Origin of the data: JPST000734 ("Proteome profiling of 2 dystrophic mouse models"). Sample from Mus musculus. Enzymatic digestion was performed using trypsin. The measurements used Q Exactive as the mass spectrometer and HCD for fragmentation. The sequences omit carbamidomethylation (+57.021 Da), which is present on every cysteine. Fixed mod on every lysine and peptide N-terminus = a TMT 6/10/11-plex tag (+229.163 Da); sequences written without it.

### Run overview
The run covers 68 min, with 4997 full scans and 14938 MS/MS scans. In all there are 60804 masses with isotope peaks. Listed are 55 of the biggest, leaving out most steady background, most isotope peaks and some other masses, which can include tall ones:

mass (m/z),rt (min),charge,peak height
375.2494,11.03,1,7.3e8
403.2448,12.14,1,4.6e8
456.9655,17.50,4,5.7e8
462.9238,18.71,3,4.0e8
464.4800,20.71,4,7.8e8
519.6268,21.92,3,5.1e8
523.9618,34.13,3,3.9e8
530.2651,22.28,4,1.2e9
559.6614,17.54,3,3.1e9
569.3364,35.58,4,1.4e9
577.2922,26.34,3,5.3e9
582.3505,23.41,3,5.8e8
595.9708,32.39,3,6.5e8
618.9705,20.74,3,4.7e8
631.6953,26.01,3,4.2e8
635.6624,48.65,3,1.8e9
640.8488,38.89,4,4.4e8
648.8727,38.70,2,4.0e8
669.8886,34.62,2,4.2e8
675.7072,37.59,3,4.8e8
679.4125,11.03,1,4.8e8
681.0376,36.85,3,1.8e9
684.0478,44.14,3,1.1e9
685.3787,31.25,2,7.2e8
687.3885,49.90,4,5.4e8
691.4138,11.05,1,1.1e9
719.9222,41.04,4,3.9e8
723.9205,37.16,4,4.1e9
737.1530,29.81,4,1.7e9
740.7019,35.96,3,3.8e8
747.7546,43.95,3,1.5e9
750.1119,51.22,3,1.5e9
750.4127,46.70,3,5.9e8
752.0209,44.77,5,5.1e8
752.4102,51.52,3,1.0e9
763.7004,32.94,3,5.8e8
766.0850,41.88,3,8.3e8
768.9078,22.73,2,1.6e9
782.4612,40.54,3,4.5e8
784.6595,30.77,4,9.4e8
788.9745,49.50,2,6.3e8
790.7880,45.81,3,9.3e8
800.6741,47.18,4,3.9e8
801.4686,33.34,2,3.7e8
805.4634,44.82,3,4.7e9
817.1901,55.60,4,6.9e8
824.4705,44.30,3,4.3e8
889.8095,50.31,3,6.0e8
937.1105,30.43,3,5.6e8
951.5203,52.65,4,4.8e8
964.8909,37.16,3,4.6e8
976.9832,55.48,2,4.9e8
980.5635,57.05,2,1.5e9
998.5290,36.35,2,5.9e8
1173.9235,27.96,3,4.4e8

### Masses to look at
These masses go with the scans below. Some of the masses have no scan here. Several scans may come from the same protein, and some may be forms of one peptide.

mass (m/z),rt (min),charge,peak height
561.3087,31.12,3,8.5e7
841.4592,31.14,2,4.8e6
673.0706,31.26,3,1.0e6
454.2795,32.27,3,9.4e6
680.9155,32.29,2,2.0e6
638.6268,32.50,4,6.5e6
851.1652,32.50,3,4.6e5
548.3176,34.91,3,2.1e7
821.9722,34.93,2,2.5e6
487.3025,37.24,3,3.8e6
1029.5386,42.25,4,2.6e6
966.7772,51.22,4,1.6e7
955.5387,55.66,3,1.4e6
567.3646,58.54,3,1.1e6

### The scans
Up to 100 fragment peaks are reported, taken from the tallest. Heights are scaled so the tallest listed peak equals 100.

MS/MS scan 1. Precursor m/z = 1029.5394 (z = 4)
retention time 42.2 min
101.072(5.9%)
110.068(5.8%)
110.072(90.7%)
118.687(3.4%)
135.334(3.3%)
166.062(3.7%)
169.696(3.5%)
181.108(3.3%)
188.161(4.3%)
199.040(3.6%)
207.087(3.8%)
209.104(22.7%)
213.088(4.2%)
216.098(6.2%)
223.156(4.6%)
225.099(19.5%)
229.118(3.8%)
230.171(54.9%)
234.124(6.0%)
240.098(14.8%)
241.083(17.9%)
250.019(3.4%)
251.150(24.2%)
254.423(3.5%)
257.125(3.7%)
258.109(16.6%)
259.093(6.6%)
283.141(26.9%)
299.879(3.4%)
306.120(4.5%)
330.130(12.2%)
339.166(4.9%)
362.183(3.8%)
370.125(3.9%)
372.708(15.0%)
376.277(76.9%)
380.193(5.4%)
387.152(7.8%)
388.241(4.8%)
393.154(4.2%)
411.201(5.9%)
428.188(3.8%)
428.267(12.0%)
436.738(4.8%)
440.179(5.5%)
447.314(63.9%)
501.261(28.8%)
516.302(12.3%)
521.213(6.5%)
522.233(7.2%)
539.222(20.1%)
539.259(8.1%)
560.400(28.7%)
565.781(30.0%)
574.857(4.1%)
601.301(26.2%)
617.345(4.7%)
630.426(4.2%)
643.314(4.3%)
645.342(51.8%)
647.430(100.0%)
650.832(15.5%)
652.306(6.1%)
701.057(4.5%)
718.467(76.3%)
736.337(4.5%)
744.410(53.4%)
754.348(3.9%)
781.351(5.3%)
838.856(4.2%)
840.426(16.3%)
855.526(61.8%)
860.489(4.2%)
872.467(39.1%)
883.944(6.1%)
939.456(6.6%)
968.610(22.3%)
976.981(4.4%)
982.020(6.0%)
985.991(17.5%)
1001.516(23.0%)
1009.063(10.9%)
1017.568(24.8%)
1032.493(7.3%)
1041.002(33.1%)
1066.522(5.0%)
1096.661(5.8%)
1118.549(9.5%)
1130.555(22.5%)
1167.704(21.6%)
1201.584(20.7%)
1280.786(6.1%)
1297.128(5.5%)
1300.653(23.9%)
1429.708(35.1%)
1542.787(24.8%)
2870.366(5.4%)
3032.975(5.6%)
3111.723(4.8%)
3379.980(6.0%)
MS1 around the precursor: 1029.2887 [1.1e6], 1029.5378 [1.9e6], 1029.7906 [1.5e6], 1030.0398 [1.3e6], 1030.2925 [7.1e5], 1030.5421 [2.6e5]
Suggested sequence: TGQEVQEEAVEIHSEGQPGQQQSQLAQLHASLAK isolated at M+1
Assignment confidence: 99%
Other contenders: n/a
Peak annotations:
y1: 376.277
y2: 447.314
y3: 560.400
y4: 647.430
y5: 718.467
y6: 855.526
y6^2: 428.267
y7: 968.610
y8: 1096.661
y9: 1167.704
y10: 1280.786
y17^2: 1017.568
b2: 388.241
b3: 516.302
b4: 645.342
b5: 744.410
b6: 872.467
b7: 1001.516
b8: 1130.555
b9: 1201.584
b10: 1300.653
b11: 1429.708
b12: 1542.787
b13^2: 840.426
b14^2: 883.944
b16^2: 976.981
b17^2: 1041.002
y17-NH3^2: 1009.063
b15-H2O^2: 939.456
b17-NH3^2: 1032.493
a4: 617.345
internal-HA-CO: 181.108
internal-HS-H2O: 207.087
internal-HA: 209.104
internal-QS: 216.098
internal-IH-CO: 223.156
internal-HS: 225.099
internal-EV: 229.118
internal-QE-H2O: 240.098
internal-EE-H2O: 241.083
internal-IH: 251.150
internal-QQ: 257.125
internal-QE: 258.109
internal-EE: 259.093
internal-GQP: 283.141
internal-EEA: 330.130
internal-EIH-H2O: 362.183
internal-EIH: 380.193
internal-QEE: 387.152
internal-QPGQ: 411.201
internal-PGQQQ: 539.259
imm Q: 101.072
imm H: 110.072
tag ion: 230.171

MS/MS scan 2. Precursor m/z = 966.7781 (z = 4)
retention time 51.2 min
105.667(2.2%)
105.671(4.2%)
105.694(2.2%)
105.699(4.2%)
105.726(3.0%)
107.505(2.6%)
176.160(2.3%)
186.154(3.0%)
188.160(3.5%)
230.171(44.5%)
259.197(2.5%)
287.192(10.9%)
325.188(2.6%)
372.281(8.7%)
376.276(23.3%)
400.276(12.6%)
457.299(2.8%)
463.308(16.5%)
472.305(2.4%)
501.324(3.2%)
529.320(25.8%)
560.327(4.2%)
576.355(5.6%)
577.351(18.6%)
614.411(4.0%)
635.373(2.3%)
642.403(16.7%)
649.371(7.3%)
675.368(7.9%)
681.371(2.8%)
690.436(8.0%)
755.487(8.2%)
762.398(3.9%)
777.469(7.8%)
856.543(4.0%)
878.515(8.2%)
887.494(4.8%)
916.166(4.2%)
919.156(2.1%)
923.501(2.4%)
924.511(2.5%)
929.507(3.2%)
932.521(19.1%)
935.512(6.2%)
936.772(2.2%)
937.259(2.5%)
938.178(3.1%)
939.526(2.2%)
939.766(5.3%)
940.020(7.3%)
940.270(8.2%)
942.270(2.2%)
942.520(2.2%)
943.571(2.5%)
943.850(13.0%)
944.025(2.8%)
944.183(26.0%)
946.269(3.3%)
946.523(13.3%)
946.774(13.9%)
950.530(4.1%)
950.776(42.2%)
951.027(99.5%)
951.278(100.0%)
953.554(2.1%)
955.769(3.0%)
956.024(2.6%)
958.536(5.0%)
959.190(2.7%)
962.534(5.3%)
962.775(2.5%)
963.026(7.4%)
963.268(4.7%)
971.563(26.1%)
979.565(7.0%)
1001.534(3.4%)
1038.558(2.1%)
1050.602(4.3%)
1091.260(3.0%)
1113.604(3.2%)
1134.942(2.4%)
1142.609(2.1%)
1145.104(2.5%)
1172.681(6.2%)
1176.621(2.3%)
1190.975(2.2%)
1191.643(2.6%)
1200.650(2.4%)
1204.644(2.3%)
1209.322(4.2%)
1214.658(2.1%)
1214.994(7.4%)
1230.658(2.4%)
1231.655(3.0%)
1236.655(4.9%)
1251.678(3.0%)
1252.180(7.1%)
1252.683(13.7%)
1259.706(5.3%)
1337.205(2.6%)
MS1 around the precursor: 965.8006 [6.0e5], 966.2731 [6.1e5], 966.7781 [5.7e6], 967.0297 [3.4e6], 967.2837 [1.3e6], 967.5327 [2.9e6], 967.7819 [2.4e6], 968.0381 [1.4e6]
Suggested sequence: GLEILTDM(ox)SRPVQLSDRETLLNSATTSLNSK
Assignment confidence: 99%
Other contenders: n/a
Peak annotations:
y1: 376.276
y2: 463.308
y3: 577.351
y4: 690.436
y5: 777.469
y6: 878.515
y7: 979.565
y8: 1050.602
y10: 1251.678
y15^2: 932.521
y21^2: 1252.180
y23^3: 916.166
b1: 287.192
b2: 400.276
b3: 529.320
b4: 642.403
b5: 755.487
b6: 856.543
b7: 971.563
b10^2: 681.371
y3-NH3: 560.327
b7-H2O: 953.554
a1: 259.197
a2: 372.281
a3: 501.324
a4: 614.411
a7: 943.571
precursor-CH4SO^4: 950.776
internal-PVQ: 325.188
tag ion: 230.171
precursor-CH4SO^4 M+1: 951.027
precursor-CH4SO^4 M+2: 951.278
y21^2 M+1: 1252.683

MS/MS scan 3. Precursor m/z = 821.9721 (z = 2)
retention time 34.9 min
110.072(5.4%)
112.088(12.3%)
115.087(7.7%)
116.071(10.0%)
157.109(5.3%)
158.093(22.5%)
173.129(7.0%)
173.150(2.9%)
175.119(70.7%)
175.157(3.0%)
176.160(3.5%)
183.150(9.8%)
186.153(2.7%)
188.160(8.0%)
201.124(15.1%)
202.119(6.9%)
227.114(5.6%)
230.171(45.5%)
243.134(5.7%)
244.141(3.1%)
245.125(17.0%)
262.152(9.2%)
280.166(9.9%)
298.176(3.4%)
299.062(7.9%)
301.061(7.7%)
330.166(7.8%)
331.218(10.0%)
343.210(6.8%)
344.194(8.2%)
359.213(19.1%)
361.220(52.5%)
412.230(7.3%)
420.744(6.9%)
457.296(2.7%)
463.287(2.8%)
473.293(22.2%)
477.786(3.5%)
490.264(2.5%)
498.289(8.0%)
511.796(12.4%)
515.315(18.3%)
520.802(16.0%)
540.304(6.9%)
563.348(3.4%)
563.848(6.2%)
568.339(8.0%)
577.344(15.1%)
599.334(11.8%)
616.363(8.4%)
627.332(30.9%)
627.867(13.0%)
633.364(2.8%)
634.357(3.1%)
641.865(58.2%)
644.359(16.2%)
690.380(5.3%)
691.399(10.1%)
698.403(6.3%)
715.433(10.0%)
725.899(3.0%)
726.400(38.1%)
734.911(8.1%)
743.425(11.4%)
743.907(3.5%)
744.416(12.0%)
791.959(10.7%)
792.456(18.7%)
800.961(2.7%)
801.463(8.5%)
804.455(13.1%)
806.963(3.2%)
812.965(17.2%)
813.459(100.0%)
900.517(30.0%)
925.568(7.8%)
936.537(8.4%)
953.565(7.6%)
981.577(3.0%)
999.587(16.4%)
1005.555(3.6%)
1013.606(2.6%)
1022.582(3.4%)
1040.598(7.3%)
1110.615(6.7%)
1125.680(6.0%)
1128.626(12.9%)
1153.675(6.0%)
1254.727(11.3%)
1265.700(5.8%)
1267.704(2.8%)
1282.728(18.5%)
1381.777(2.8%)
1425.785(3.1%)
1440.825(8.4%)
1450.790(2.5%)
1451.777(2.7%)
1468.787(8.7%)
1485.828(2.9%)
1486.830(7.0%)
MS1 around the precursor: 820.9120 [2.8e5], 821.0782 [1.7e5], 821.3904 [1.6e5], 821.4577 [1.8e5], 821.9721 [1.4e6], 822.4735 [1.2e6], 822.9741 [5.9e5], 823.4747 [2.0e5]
Suggested sequence: EREVPISLEVSR
Assignment confidence: 99%
Other contenders: n/a
Peak annotations:
y1: 175.119
y2: 262.152
y3: 361.220
y4: 490.264
y6: 690.380
y8: 900.517
y9: 999.587
y10: 1128.626
b1: 359.213
b2: 515.315
b3: 644.359
b4: 743.425
b6: 953.565
b7: 1040.598
b7^2: 520.802
b8: 1153.675
b8^2: 577.344
b9: 1282.728
b9^2: 641.865
b10^2: 691.399
b11^2: 734.911
y1-H2O: 157.109
y1-NH3: 158.093
y2-H2O: 244.141
y2-NH3: 245.125
y3-H2O: 343.210
y3-NH3: 344.194
y9-H2O: 981.577
y10-H2O: 1110.615
y11-NH3: 1267.704
y11-NH3^2: 634.357
b2-NH3: 498.289
b3-NH3: 627.332
b4-NH3: 726.400
b6-NH3: 936.537
b7-H2O: 1022.582
b7-H2O^2: 511.796
b8-H2O^2: 568.339
b9-NH3: 1265.700
a1: 331.218
a3: 616.363
a4: 715.433
a6: 925.568
a8: 1125.680
a9: 1254.727
precursor-H2O^2: 812.965
precursor-NH3^2: 813.459
internal-IS-CO: 173.129
internal-IS: 201.124
internal-LE: 243.134
internal-PIS-H2O: 280.166
internal-PIS: 298.176
internal-SLE: 330.166
internal-PISLE: 540.304
imm R-NH3: 112.088
tag ion: 230.171

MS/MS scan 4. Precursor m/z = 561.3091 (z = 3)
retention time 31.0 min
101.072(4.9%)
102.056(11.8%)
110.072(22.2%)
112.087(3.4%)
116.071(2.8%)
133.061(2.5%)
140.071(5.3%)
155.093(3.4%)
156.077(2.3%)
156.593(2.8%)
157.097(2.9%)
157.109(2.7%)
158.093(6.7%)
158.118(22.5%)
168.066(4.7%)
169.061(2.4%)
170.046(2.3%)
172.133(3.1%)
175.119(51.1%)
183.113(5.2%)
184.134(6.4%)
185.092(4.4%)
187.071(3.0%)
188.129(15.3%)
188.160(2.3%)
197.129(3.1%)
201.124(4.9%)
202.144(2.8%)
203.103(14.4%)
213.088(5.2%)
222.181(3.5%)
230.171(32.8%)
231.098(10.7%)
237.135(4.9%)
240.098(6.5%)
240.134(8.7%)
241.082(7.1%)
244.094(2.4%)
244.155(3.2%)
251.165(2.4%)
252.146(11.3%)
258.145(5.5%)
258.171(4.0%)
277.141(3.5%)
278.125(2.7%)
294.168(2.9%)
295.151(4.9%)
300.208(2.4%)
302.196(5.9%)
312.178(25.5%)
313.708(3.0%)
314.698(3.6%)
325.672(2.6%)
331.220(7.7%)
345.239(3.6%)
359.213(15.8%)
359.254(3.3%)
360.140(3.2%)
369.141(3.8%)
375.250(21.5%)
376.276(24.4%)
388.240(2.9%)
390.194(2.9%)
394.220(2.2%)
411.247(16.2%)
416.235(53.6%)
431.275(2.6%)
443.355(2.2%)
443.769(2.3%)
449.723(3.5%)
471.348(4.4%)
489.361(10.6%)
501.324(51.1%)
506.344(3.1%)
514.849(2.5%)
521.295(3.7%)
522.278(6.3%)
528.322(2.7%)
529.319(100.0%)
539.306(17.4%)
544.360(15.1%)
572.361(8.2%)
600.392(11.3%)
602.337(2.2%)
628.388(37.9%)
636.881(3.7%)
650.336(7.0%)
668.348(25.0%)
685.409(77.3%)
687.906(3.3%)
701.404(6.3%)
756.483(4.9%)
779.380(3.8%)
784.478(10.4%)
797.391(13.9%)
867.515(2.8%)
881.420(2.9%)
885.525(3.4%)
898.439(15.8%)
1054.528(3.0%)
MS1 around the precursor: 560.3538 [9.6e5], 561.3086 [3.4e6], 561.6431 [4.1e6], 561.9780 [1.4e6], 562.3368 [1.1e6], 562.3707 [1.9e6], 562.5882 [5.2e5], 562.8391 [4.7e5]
Suggested sequence: EGIVGVTEEQVHR
Assignment confidence: 99%
Other contenders: n/a
Peak annotations:
y1: 175.119
y2: 312.178
y2^2: 156.593
y3: 411.247
y4: 539.306
y5: 668.348
y6: 797.391
y7: 898.439
y7^2: 449.723
y9: 1054.528
b1: 359.213
b2: 416.235
b3: 529.319
b4: 628.388
b5: 685.409
b6: 784.478
b7: 885.525
y1-H2O: 157.109
y1-NH3: 158.093
y2-H2O: 294.168
y2-NH3: 295.151
y3-NH3: 394.220
y4-H2O: 521.295
y4-NH3: 522.278
y5-H2O: 650.336
y5-H2O^2: 325.672
y6-H2O: 779.380
y6-H2O^2: 390.194
y7-NH3: 881.420
b7-H2O: 867.515
a1: 331.220
a2: 388.240
a3: 501.324
a4: 600.392
a6: 756.483
internal-VG: 157.097
internal-VT-H2O: 183.113
internal-VT: 201.124
internal-TE-CO: 203.103
internal-TE-H2O: 213.088
internal-TE: 231.098
internal-VH: 237.135
internal-GVT-H2O: 240.134
internal-GVT: 258.145
internal-TEE: 360.140
imm Q: 101.072
imm E: 102.056
imm H: 110.072
imm R-NH3: 112.087
tag ion: 230.171

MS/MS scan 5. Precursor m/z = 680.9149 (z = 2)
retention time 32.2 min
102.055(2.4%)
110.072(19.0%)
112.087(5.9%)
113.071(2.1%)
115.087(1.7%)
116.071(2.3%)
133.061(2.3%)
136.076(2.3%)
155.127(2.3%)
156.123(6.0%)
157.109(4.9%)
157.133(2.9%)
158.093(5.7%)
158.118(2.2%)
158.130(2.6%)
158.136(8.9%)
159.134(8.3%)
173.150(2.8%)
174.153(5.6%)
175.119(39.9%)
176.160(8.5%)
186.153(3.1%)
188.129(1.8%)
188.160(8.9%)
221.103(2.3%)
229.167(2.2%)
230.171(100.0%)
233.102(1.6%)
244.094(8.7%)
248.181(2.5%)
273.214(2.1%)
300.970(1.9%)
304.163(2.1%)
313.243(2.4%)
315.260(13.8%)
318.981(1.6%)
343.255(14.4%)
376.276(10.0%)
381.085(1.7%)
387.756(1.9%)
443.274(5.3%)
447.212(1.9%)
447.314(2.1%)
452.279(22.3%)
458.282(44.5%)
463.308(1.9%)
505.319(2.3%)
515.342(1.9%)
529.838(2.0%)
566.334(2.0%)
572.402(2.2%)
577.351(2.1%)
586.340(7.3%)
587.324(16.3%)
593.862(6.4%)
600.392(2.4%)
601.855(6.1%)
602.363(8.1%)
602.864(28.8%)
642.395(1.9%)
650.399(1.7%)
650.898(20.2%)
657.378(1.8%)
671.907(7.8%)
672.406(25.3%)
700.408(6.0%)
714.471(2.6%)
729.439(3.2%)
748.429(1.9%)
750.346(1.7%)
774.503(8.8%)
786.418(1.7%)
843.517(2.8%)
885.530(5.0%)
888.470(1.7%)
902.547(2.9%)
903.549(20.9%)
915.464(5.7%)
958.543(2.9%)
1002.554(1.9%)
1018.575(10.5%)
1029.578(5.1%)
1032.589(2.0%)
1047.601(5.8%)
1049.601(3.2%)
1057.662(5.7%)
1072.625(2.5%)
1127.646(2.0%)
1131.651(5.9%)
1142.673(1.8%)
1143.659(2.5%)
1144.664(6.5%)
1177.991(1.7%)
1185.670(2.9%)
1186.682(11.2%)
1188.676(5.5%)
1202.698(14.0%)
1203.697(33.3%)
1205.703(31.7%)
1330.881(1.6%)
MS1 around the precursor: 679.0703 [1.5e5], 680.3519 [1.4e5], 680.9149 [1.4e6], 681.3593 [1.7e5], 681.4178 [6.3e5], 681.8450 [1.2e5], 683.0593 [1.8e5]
Suggested sequence: LDELKER
Assignment confidence: 95%
Other contenders: n/a
Peak annotations:
y1: 175.119
y2: 304.163
y4: 774.503
y4^2: 387.756
y5: 903.549
y5^2: 452.279
y6: 1018.575
b1: 343.255
b2: 458.282
b3: 587.324
b4: 700.408
b5: 1057.662
b6^2: 593.862
y1-H2O: 157.109
y1-NH3: 158.093
y5-H2O: 885.530
y5-H2O^2: 443.274
a1: 315.260
precursor-H2O^2: 671.907
precursor-NH3^2: 672.406
internal-ELK: 600.392
internal-ELKE: 729.439
imm E: 102.055
imm R-NH3: 112.087
tag ion: 230.171

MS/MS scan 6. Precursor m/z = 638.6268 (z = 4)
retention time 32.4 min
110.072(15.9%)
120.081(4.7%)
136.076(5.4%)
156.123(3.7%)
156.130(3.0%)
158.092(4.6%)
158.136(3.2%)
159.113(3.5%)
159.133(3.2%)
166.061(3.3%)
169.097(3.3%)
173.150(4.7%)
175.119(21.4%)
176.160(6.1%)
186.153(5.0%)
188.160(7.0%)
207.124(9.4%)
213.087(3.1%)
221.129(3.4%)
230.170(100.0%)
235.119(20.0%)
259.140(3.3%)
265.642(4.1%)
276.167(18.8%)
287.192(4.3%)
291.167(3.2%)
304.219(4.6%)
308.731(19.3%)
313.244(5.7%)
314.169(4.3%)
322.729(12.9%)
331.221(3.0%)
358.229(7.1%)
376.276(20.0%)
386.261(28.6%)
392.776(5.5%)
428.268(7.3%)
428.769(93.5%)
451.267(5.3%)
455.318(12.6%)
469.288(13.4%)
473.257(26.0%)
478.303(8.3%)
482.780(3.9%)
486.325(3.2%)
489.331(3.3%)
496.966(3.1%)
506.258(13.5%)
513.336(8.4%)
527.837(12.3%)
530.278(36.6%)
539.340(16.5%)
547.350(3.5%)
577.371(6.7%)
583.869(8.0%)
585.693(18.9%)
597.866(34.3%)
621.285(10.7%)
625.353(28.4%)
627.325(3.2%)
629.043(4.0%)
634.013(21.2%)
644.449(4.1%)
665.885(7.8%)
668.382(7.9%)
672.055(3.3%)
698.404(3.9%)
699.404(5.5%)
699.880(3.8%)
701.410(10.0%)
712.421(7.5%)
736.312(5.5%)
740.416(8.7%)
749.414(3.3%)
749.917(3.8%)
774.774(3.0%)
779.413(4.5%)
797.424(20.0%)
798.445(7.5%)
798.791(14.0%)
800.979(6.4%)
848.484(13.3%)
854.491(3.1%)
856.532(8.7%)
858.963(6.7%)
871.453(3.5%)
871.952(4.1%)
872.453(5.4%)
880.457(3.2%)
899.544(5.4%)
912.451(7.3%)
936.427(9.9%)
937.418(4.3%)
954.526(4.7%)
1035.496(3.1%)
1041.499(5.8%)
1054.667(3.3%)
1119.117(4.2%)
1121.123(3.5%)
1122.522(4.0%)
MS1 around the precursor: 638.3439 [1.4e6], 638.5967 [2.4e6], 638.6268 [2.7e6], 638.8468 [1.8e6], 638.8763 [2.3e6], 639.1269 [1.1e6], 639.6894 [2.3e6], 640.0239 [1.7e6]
Suggested sequence: GKPDVVVKEDEEYK
Assignment confidence: 99%
Other contenders: n/a
Peak annotations:
y1: 376.276
y2: 539.340
y3: 668.382
y4: 797.424
y5: 912.451
y6: 1041.499
y7^2: 699.880
y8^2: 749.414
y10^2: 848.484
y12^2: 954.526
b1: 287.192
b2: 644.449
b2^2: 322.729
b4: 856.532
b4^2: 428.769
b5^2: 478.303
b6: 1054.667
b6^2: 527.837
b7^2: 577.371
b9^3: 547.350
b10^3: 585.693
y4-H2O: 779.413
y8-H2O^2: 740.416
internal-DVV: 314.169
imm Y: 136.076
tag ion: 230.170
y8^2 M+1: 749.917

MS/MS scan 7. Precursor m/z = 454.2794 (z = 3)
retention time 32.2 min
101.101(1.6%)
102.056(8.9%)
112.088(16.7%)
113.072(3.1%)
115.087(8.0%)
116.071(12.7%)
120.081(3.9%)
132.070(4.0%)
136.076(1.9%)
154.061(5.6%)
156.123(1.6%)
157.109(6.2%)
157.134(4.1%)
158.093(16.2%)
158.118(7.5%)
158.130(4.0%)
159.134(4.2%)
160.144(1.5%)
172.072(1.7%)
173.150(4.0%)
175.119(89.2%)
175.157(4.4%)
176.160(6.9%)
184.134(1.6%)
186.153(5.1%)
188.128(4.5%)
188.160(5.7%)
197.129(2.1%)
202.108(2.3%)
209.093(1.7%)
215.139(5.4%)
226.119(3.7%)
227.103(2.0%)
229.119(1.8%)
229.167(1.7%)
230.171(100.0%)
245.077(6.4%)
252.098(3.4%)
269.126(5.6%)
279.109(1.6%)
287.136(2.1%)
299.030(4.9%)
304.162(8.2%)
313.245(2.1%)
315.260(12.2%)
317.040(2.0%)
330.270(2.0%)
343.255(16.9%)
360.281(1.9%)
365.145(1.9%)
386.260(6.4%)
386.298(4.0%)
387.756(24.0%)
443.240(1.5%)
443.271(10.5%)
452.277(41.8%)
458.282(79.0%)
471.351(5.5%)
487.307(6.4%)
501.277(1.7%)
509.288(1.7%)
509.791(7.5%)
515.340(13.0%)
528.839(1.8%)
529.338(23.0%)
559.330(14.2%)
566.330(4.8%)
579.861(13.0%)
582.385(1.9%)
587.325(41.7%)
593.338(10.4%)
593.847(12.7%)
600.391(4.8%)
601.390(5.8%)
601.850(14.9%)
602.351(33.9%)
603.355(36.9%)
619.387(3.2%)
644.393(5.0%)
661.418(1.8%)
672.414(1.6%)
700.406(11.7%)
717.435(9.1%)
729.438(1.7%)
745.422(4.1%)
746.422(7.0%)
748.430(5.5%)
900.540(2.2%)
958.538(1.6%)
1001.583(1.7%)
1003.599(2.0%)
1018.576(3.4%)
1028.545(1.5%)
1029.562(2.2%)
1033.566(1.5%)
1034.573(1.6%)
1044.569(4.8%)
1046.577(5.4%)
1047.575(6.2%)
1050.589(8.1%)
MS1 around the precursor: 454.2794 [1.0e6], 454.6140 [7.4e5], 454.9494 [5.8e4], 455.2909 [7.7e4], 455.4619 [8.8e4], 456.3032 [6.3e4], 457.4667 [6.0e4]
The same neutral mass as scan 5, at another charge and at about the same time. Recurring here: scan 5's b2, b3, b4, y1, y2, y4^2, y5^2 and y6.
Suggested sequence: LDELKER
Assignment confidence: 99%
Other contenders: n/a
Peak annotations:
y1: 175.119
y2: 304.162
y3: 661.418
y4^2: 387.756
y5^2: 452.277
y6: 1018.576
y6^2: 509.791
b1: 343.255
b2: 458.282
b3: 587.325
b4: 700.406
b5^2: 529.338
y1-H2O: 157.109
y1-NH3: 158.093
y2-NH3: 287.136
y3-NH3: 644.393
y5-H2O^2: 443.271
y6-NH3^2: 501.277
a1: 315.260
a3: 559.330
a4: 672.414
internal-DE: 245.077
internal-LK: 471.351
internal-KE: 487.307
internal-ELK-H2O: 582.385
internal-ELK: 600.391
internal-ELKE: 729.438
imm E: 102.056
imm R-NH3: 112.088
tag ion: 230.171

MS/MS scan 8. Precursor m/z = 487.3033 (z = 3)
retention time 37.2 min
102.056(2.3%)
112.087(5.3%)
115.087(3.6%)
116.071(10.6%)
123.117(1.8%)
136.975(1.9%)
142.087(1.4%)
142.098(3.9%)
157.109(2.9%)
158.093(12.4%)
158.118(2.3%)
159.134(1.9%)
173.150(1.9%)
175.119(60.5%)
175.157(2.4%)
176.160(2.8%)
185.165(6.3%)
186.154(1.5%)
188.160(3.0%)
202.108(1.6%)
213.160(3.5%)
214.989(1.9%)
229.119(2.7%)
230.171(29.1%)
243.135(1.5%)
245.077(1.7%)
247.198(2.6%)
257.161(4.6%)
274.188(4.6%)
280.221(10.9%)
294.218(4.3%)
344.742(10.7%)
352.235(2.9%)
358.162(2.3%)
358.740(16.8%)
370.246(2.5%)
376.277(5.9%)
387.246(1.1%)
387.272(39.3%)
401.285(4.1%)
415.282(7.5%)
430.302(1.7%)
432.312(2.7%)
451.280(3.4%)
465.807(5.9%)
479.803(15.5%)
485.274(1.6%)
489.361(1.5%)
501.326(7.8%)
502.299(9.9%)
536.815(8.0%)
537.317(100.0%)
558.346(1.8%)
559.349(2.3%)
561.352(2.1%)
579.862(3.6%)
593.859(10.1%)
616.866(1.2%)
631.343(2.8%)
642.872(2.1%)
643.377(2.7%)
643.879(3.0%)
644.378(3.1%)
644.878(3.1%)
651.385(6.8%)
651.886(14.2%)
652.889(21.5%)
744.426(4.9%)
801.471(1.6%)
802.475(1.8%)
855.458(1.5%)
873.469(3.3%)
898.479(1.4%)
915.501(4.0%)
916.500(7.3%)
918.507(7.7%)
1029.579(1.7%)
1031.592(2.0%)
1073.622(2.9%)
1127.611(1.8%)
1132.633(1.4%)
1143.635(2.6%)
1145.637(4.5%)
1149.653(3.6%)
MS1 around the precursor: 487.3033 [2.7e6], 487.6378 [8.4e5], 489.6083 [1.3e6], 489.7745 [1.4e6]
Suggested sequence: KELEDLVR
Assignment confidence: 99%
Other contenders: n/a
Peak annotations:
y1: 175.119
y2: 274.188
y3: 387.272
y4: 502.299
y5: 631.343
y6: 744.426
y7: 873.469
b1^2: 294.218
b2^2: 358.740
b3^2: 415.282
b4^2: 479.803
b5: 1073.622
b5^2: 537.317
b6^2: 593.859
y1-H2O: 157.109
y1-NH3: 158.093
y2-NH3: 257.161
y3-NH3: 370.246
y4-NH3: 485.274
y7-H2O: 855.458
internal-LV-CO: 185.165
internal-LV: 213.160
internal-DL: 229.119
internal-EL: 243.135
internal-ED: 245.077
internal-LED: 358.162
imm E: 102.056
imm R-NH3: 112.087
tag ion: 230.171

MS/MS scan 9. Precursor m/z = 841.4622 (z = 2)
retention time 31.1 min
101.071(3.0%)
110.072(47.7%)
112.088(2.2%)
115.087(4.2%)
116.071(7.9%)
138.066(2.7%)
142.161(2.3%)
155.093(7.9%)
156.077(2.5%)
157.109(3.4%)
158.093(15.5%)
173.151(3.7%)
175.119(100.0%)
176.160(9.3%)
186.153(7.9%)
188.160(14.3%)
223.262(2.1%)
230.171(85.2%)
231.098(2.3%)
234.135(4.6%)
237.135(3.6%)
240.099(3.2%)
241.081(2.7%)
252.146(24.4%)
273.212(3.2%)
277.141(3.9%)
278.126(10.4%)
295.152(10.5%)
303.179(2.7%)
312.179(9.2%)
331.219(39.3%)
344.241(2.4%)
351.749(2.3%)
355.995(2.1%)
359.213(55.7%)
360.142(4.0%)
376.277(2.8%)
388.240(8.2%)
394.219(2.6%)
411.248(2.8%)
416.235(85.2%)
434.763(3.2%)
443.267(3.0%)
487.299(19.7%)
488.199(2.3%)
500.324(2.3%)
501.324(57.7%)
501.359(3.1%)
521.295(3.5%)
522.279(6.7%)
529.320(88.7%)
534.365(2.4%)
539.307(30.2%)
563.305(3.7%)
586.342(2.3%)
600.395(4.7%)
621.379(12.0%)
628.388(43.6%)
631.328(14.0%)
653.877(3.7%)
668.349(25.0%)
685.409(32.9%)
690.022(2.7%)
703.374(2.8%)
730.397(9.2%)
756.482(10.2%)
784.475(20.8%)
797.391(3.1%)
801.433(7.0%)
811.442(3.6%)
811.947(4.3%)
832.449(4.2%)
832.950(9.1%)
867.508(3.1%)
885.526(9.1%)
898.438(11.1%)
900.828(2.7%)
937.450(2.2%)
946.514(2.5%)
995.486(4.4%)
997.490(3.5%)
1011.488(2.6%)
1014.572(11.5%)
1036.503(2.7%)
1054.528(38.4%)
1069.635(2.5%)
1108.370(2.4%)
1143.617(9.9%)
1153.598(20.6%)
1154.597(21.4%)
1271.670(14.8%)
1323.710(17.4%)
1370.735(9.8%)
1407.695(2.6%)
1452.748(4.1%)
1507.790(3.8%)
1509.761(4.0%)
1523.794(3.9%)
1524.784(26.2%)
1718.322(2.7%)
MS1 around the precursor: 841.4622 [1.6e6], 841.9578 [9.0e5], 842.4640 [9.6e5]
Same neutral mass as scan 4, in a different charge state and at about the same time. Shared peaks include that scan's y1, y2, y3, y4, y5, y6, y7 and y9.
Suggested sequence: EGIVGVTEEQVHR
Assignment confidence: 99%
Other contenders: n/a
Peak annotations:
y1: 175.119
y2: 312.179
y3: 411.248
y4: 539.307
y5: 668.349
y6: 797.391
y7: 898.438
y9: 1054.528
y10: 1153.598
y12: 1323.710
b1: 359.213
b2: 416.235
b3: 529.320
b4: 628.388
b5: 685.409
b6: 784.475
b7: 885.526
b8: 1014.572
b9: 1143.617
b10: 1271.670
b11: 1370.735
b12: 1507.790
y1-H2O: 157.109
y1-NH3: 158.093
y2-NH3: 295.152
y3-NH3: 394.219
y4-H2O: 521.295
y4-NH3: 522.279
b7-H2O: 867.508
a1: 331.219
a2: 388.240
a3: 501.324
a4: 600.395
a6: 756.482
precursor-H2O^2: 832.449
precursor-NH3^2: 832.950
internal-TE: 231.098
internal-VH: 237.135
internal-TEE: 360.142
internal-TEEQ: 488.199
imm Q: 101.071
imm H: 110.072
imm R-NH3: 112.088
tag ion: 230.171
y10 M+1: 1154.597

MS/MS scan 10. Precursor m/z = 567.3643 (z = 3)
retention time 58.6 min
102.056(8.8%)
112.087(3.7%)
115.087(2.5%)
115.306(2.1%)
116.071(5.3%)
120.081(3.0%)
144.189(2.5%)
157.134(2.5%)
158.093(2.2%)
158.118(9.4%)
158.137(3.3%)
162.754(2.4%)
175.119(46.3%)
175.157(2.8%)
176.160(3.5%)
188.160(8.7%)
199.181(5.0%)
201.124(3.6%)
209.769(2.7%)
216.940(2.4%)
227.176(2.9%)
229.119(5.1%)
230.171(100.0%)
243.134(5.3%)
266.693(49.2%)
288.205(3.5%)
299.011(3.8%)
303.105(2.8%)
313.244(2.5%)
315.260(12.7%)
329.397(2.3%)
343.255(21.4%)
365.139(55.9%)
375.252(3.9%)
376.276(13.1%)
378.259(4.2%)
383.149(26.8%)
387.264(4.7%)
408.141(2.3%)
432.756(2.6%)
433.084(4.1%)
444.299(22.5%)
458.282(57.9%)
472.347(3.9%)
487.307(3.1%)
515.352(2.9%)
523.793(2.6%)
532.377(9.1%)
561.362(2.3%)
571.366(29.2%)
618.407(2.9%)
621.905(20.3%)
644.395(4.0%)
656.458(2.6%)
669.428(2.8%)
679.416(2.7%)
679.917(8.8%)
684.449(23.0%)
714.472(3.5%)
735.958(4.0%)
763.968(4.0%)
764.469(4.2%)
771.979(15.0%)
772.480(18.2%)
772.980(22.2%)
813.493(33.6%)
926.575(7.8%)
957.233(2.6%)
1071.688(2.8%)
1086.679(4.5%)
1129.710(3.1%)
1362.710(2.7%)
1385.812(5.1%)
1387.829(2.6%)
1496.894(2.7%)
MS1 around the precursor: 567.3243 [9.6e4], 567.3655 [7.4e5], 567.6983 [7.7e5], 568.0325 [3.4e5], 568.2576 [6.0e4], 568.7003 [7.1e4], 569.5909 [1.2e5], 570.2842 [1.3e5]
Suggested sequence: LDILELLEKR
Assignment confidence: 99%
Other contenders: n/a
Peak annotations:
y1: 175.119
y2: 532.377
y2^2: 266.693
y5^2: 444.299
y7: 1129.710
y8^2: 621.905
y9^2: 679.416
b1: 343.255
b2: 458.282
b3: 571.366
b4: 684.449
b5: 813.493
b6: 926.575
y1-NH3: 158.093
y2-NH3: 515.352
y3-NH3: 644.395
a1: 315.260
a4: 656.458
precursor-H2O^3: 561.362
internal-IL-CO: 199.181
internal-DI-CO: 201.124
internal-IL: 227.176
internal-DI: 229.119
internal-LE: 243.134
internal-EK: 487.307
imm E: 102.056
imm R-NH3: 112.087
tag ion: 230.171

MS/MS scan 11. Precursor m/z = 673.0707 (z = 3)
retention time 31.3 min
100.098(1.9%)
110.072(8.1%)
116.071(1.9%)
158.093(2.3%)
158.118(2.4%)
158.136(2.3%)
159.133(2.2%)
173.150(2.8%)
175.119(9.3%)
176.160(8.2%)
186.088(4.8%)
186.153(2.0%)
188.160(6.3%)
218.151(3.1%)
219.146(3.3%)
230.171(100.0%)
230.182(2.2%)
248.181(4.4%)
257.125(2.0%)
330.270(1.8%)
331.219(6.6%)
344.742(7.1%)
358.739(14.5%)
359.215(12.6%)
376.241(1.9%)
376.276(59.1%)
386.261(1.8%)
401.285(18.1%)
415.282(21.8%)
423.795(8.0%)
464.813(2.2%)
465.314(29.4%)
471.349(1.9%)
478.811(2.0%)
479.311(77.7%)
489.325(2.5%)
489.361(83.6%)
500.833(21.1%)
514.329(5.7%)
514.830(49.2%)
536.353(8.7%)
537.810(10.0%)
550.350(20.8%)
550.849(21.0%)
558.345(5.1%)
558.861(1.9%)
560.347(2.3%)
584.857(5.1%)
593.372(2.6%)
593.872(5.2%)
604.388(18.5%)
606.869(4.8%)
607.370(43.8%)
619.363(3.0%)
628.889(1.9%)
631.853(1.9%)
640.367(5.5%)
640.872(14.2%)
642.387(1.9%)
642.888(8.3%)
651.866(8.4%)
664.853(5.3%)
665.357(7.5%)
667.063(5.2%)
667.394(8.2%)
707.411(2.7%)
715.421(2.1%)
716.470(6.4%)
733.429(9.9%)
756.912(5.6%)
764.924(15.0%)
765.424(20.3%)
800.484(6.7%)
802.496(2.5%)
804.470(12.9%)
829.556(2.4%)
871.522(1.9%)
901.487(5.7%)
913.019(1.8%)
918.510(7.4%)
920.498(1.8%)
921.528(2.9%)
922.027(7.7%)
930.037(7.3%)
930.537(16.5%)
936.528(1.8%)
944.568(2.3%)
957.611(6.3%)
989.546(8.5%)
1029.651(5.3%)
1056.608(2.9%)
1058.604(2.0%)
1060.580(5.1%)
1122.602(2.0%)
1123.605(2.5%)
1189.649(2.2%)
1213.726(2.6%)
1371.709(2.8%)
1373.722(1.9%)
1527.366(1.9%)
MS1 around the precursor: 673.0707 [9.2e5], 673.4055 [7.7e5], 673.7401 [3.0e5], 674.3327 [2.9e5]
Suggested sequence: EKLQAANAEDIK
Assignment confidence: 99%
Other contenders: n/a
Peak annotations:
y1: 376.276
y2: 489.361
y3: 604.388
y4: 733.429
y5: 804.470
y6: 918.510
y7: 989.546
y8: 1060.580
b1: 359.215
b2: 716.470
b2^2: 358.739
b3: 829.556
b3^2: 415.282
b4: 957.611
b4^2: 479.311
b5^2: 514.830
b6^2: 550.350
b7: 1213.726
b7^2: 607.370
b8^2: 642.888
b9^2: 707.411
b10^2: 764.924
y2-H2O: 471.349
y4-H2O: 715.421
y6-NH3: 901.487
a1: 331.219
precursor-H2O^3: 667.063
precursor-NH3^3: 667.394
internal-AN-CO: 158.093
internal-AN: 186.088
internal-AAN: 257.125
tag ion: 230.171
b6^2 M+1: 550.849
b10^2 M+1: 765.424

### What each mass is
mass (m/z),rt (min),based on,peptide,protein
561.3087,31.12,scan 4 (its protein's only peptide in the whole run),EGIVGVTEEQVHR,Sun2 (rests on one peptide)
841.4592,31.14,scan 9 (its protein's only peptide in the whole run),EGIVGVTEEQVHR,Sun2 (rests on one peptide)
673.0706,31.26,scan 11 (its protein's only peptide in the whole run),EKLQAANAEDIK,Nucb1 (rests on one peptide)
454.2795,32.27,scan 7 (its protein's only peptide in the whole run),LDELKER,Psmd10 (rests on one peptide)
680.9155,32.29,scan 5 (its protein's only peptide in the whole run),LDELKER,Psmd10 (rests on one peptide)
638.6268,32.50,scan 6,GKPDVVVKEDEEYK,Acat1
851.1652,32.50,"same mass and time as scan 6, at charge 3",GKPDVVVKEDEEYK,Acat1
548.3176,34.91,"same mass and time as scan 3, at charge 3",EREVPISLEVSR,Synm
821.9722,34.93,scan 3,EREVPISLEVSR,Synm
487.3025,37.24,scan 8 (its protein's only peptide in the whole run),KELEDLVR,Sirt2 (rests on one peptide)
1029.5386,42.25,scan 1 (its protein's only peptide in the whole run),TGQEVQEEAVEIHSEGQPGQQQSQLAQLHASLAK isolated at M+1,Numa1 (rests on one peptide)
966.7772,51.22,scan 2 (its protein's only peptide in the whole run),GLEILTDM(ox)SRPVQLSDRETLLNSATTSLNSK,Cct4 (rests on one peptide)
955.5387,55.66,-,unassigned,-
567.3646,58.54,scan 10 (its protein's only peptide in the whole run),LDILELLEKR,Orc4 (rests on one peptide)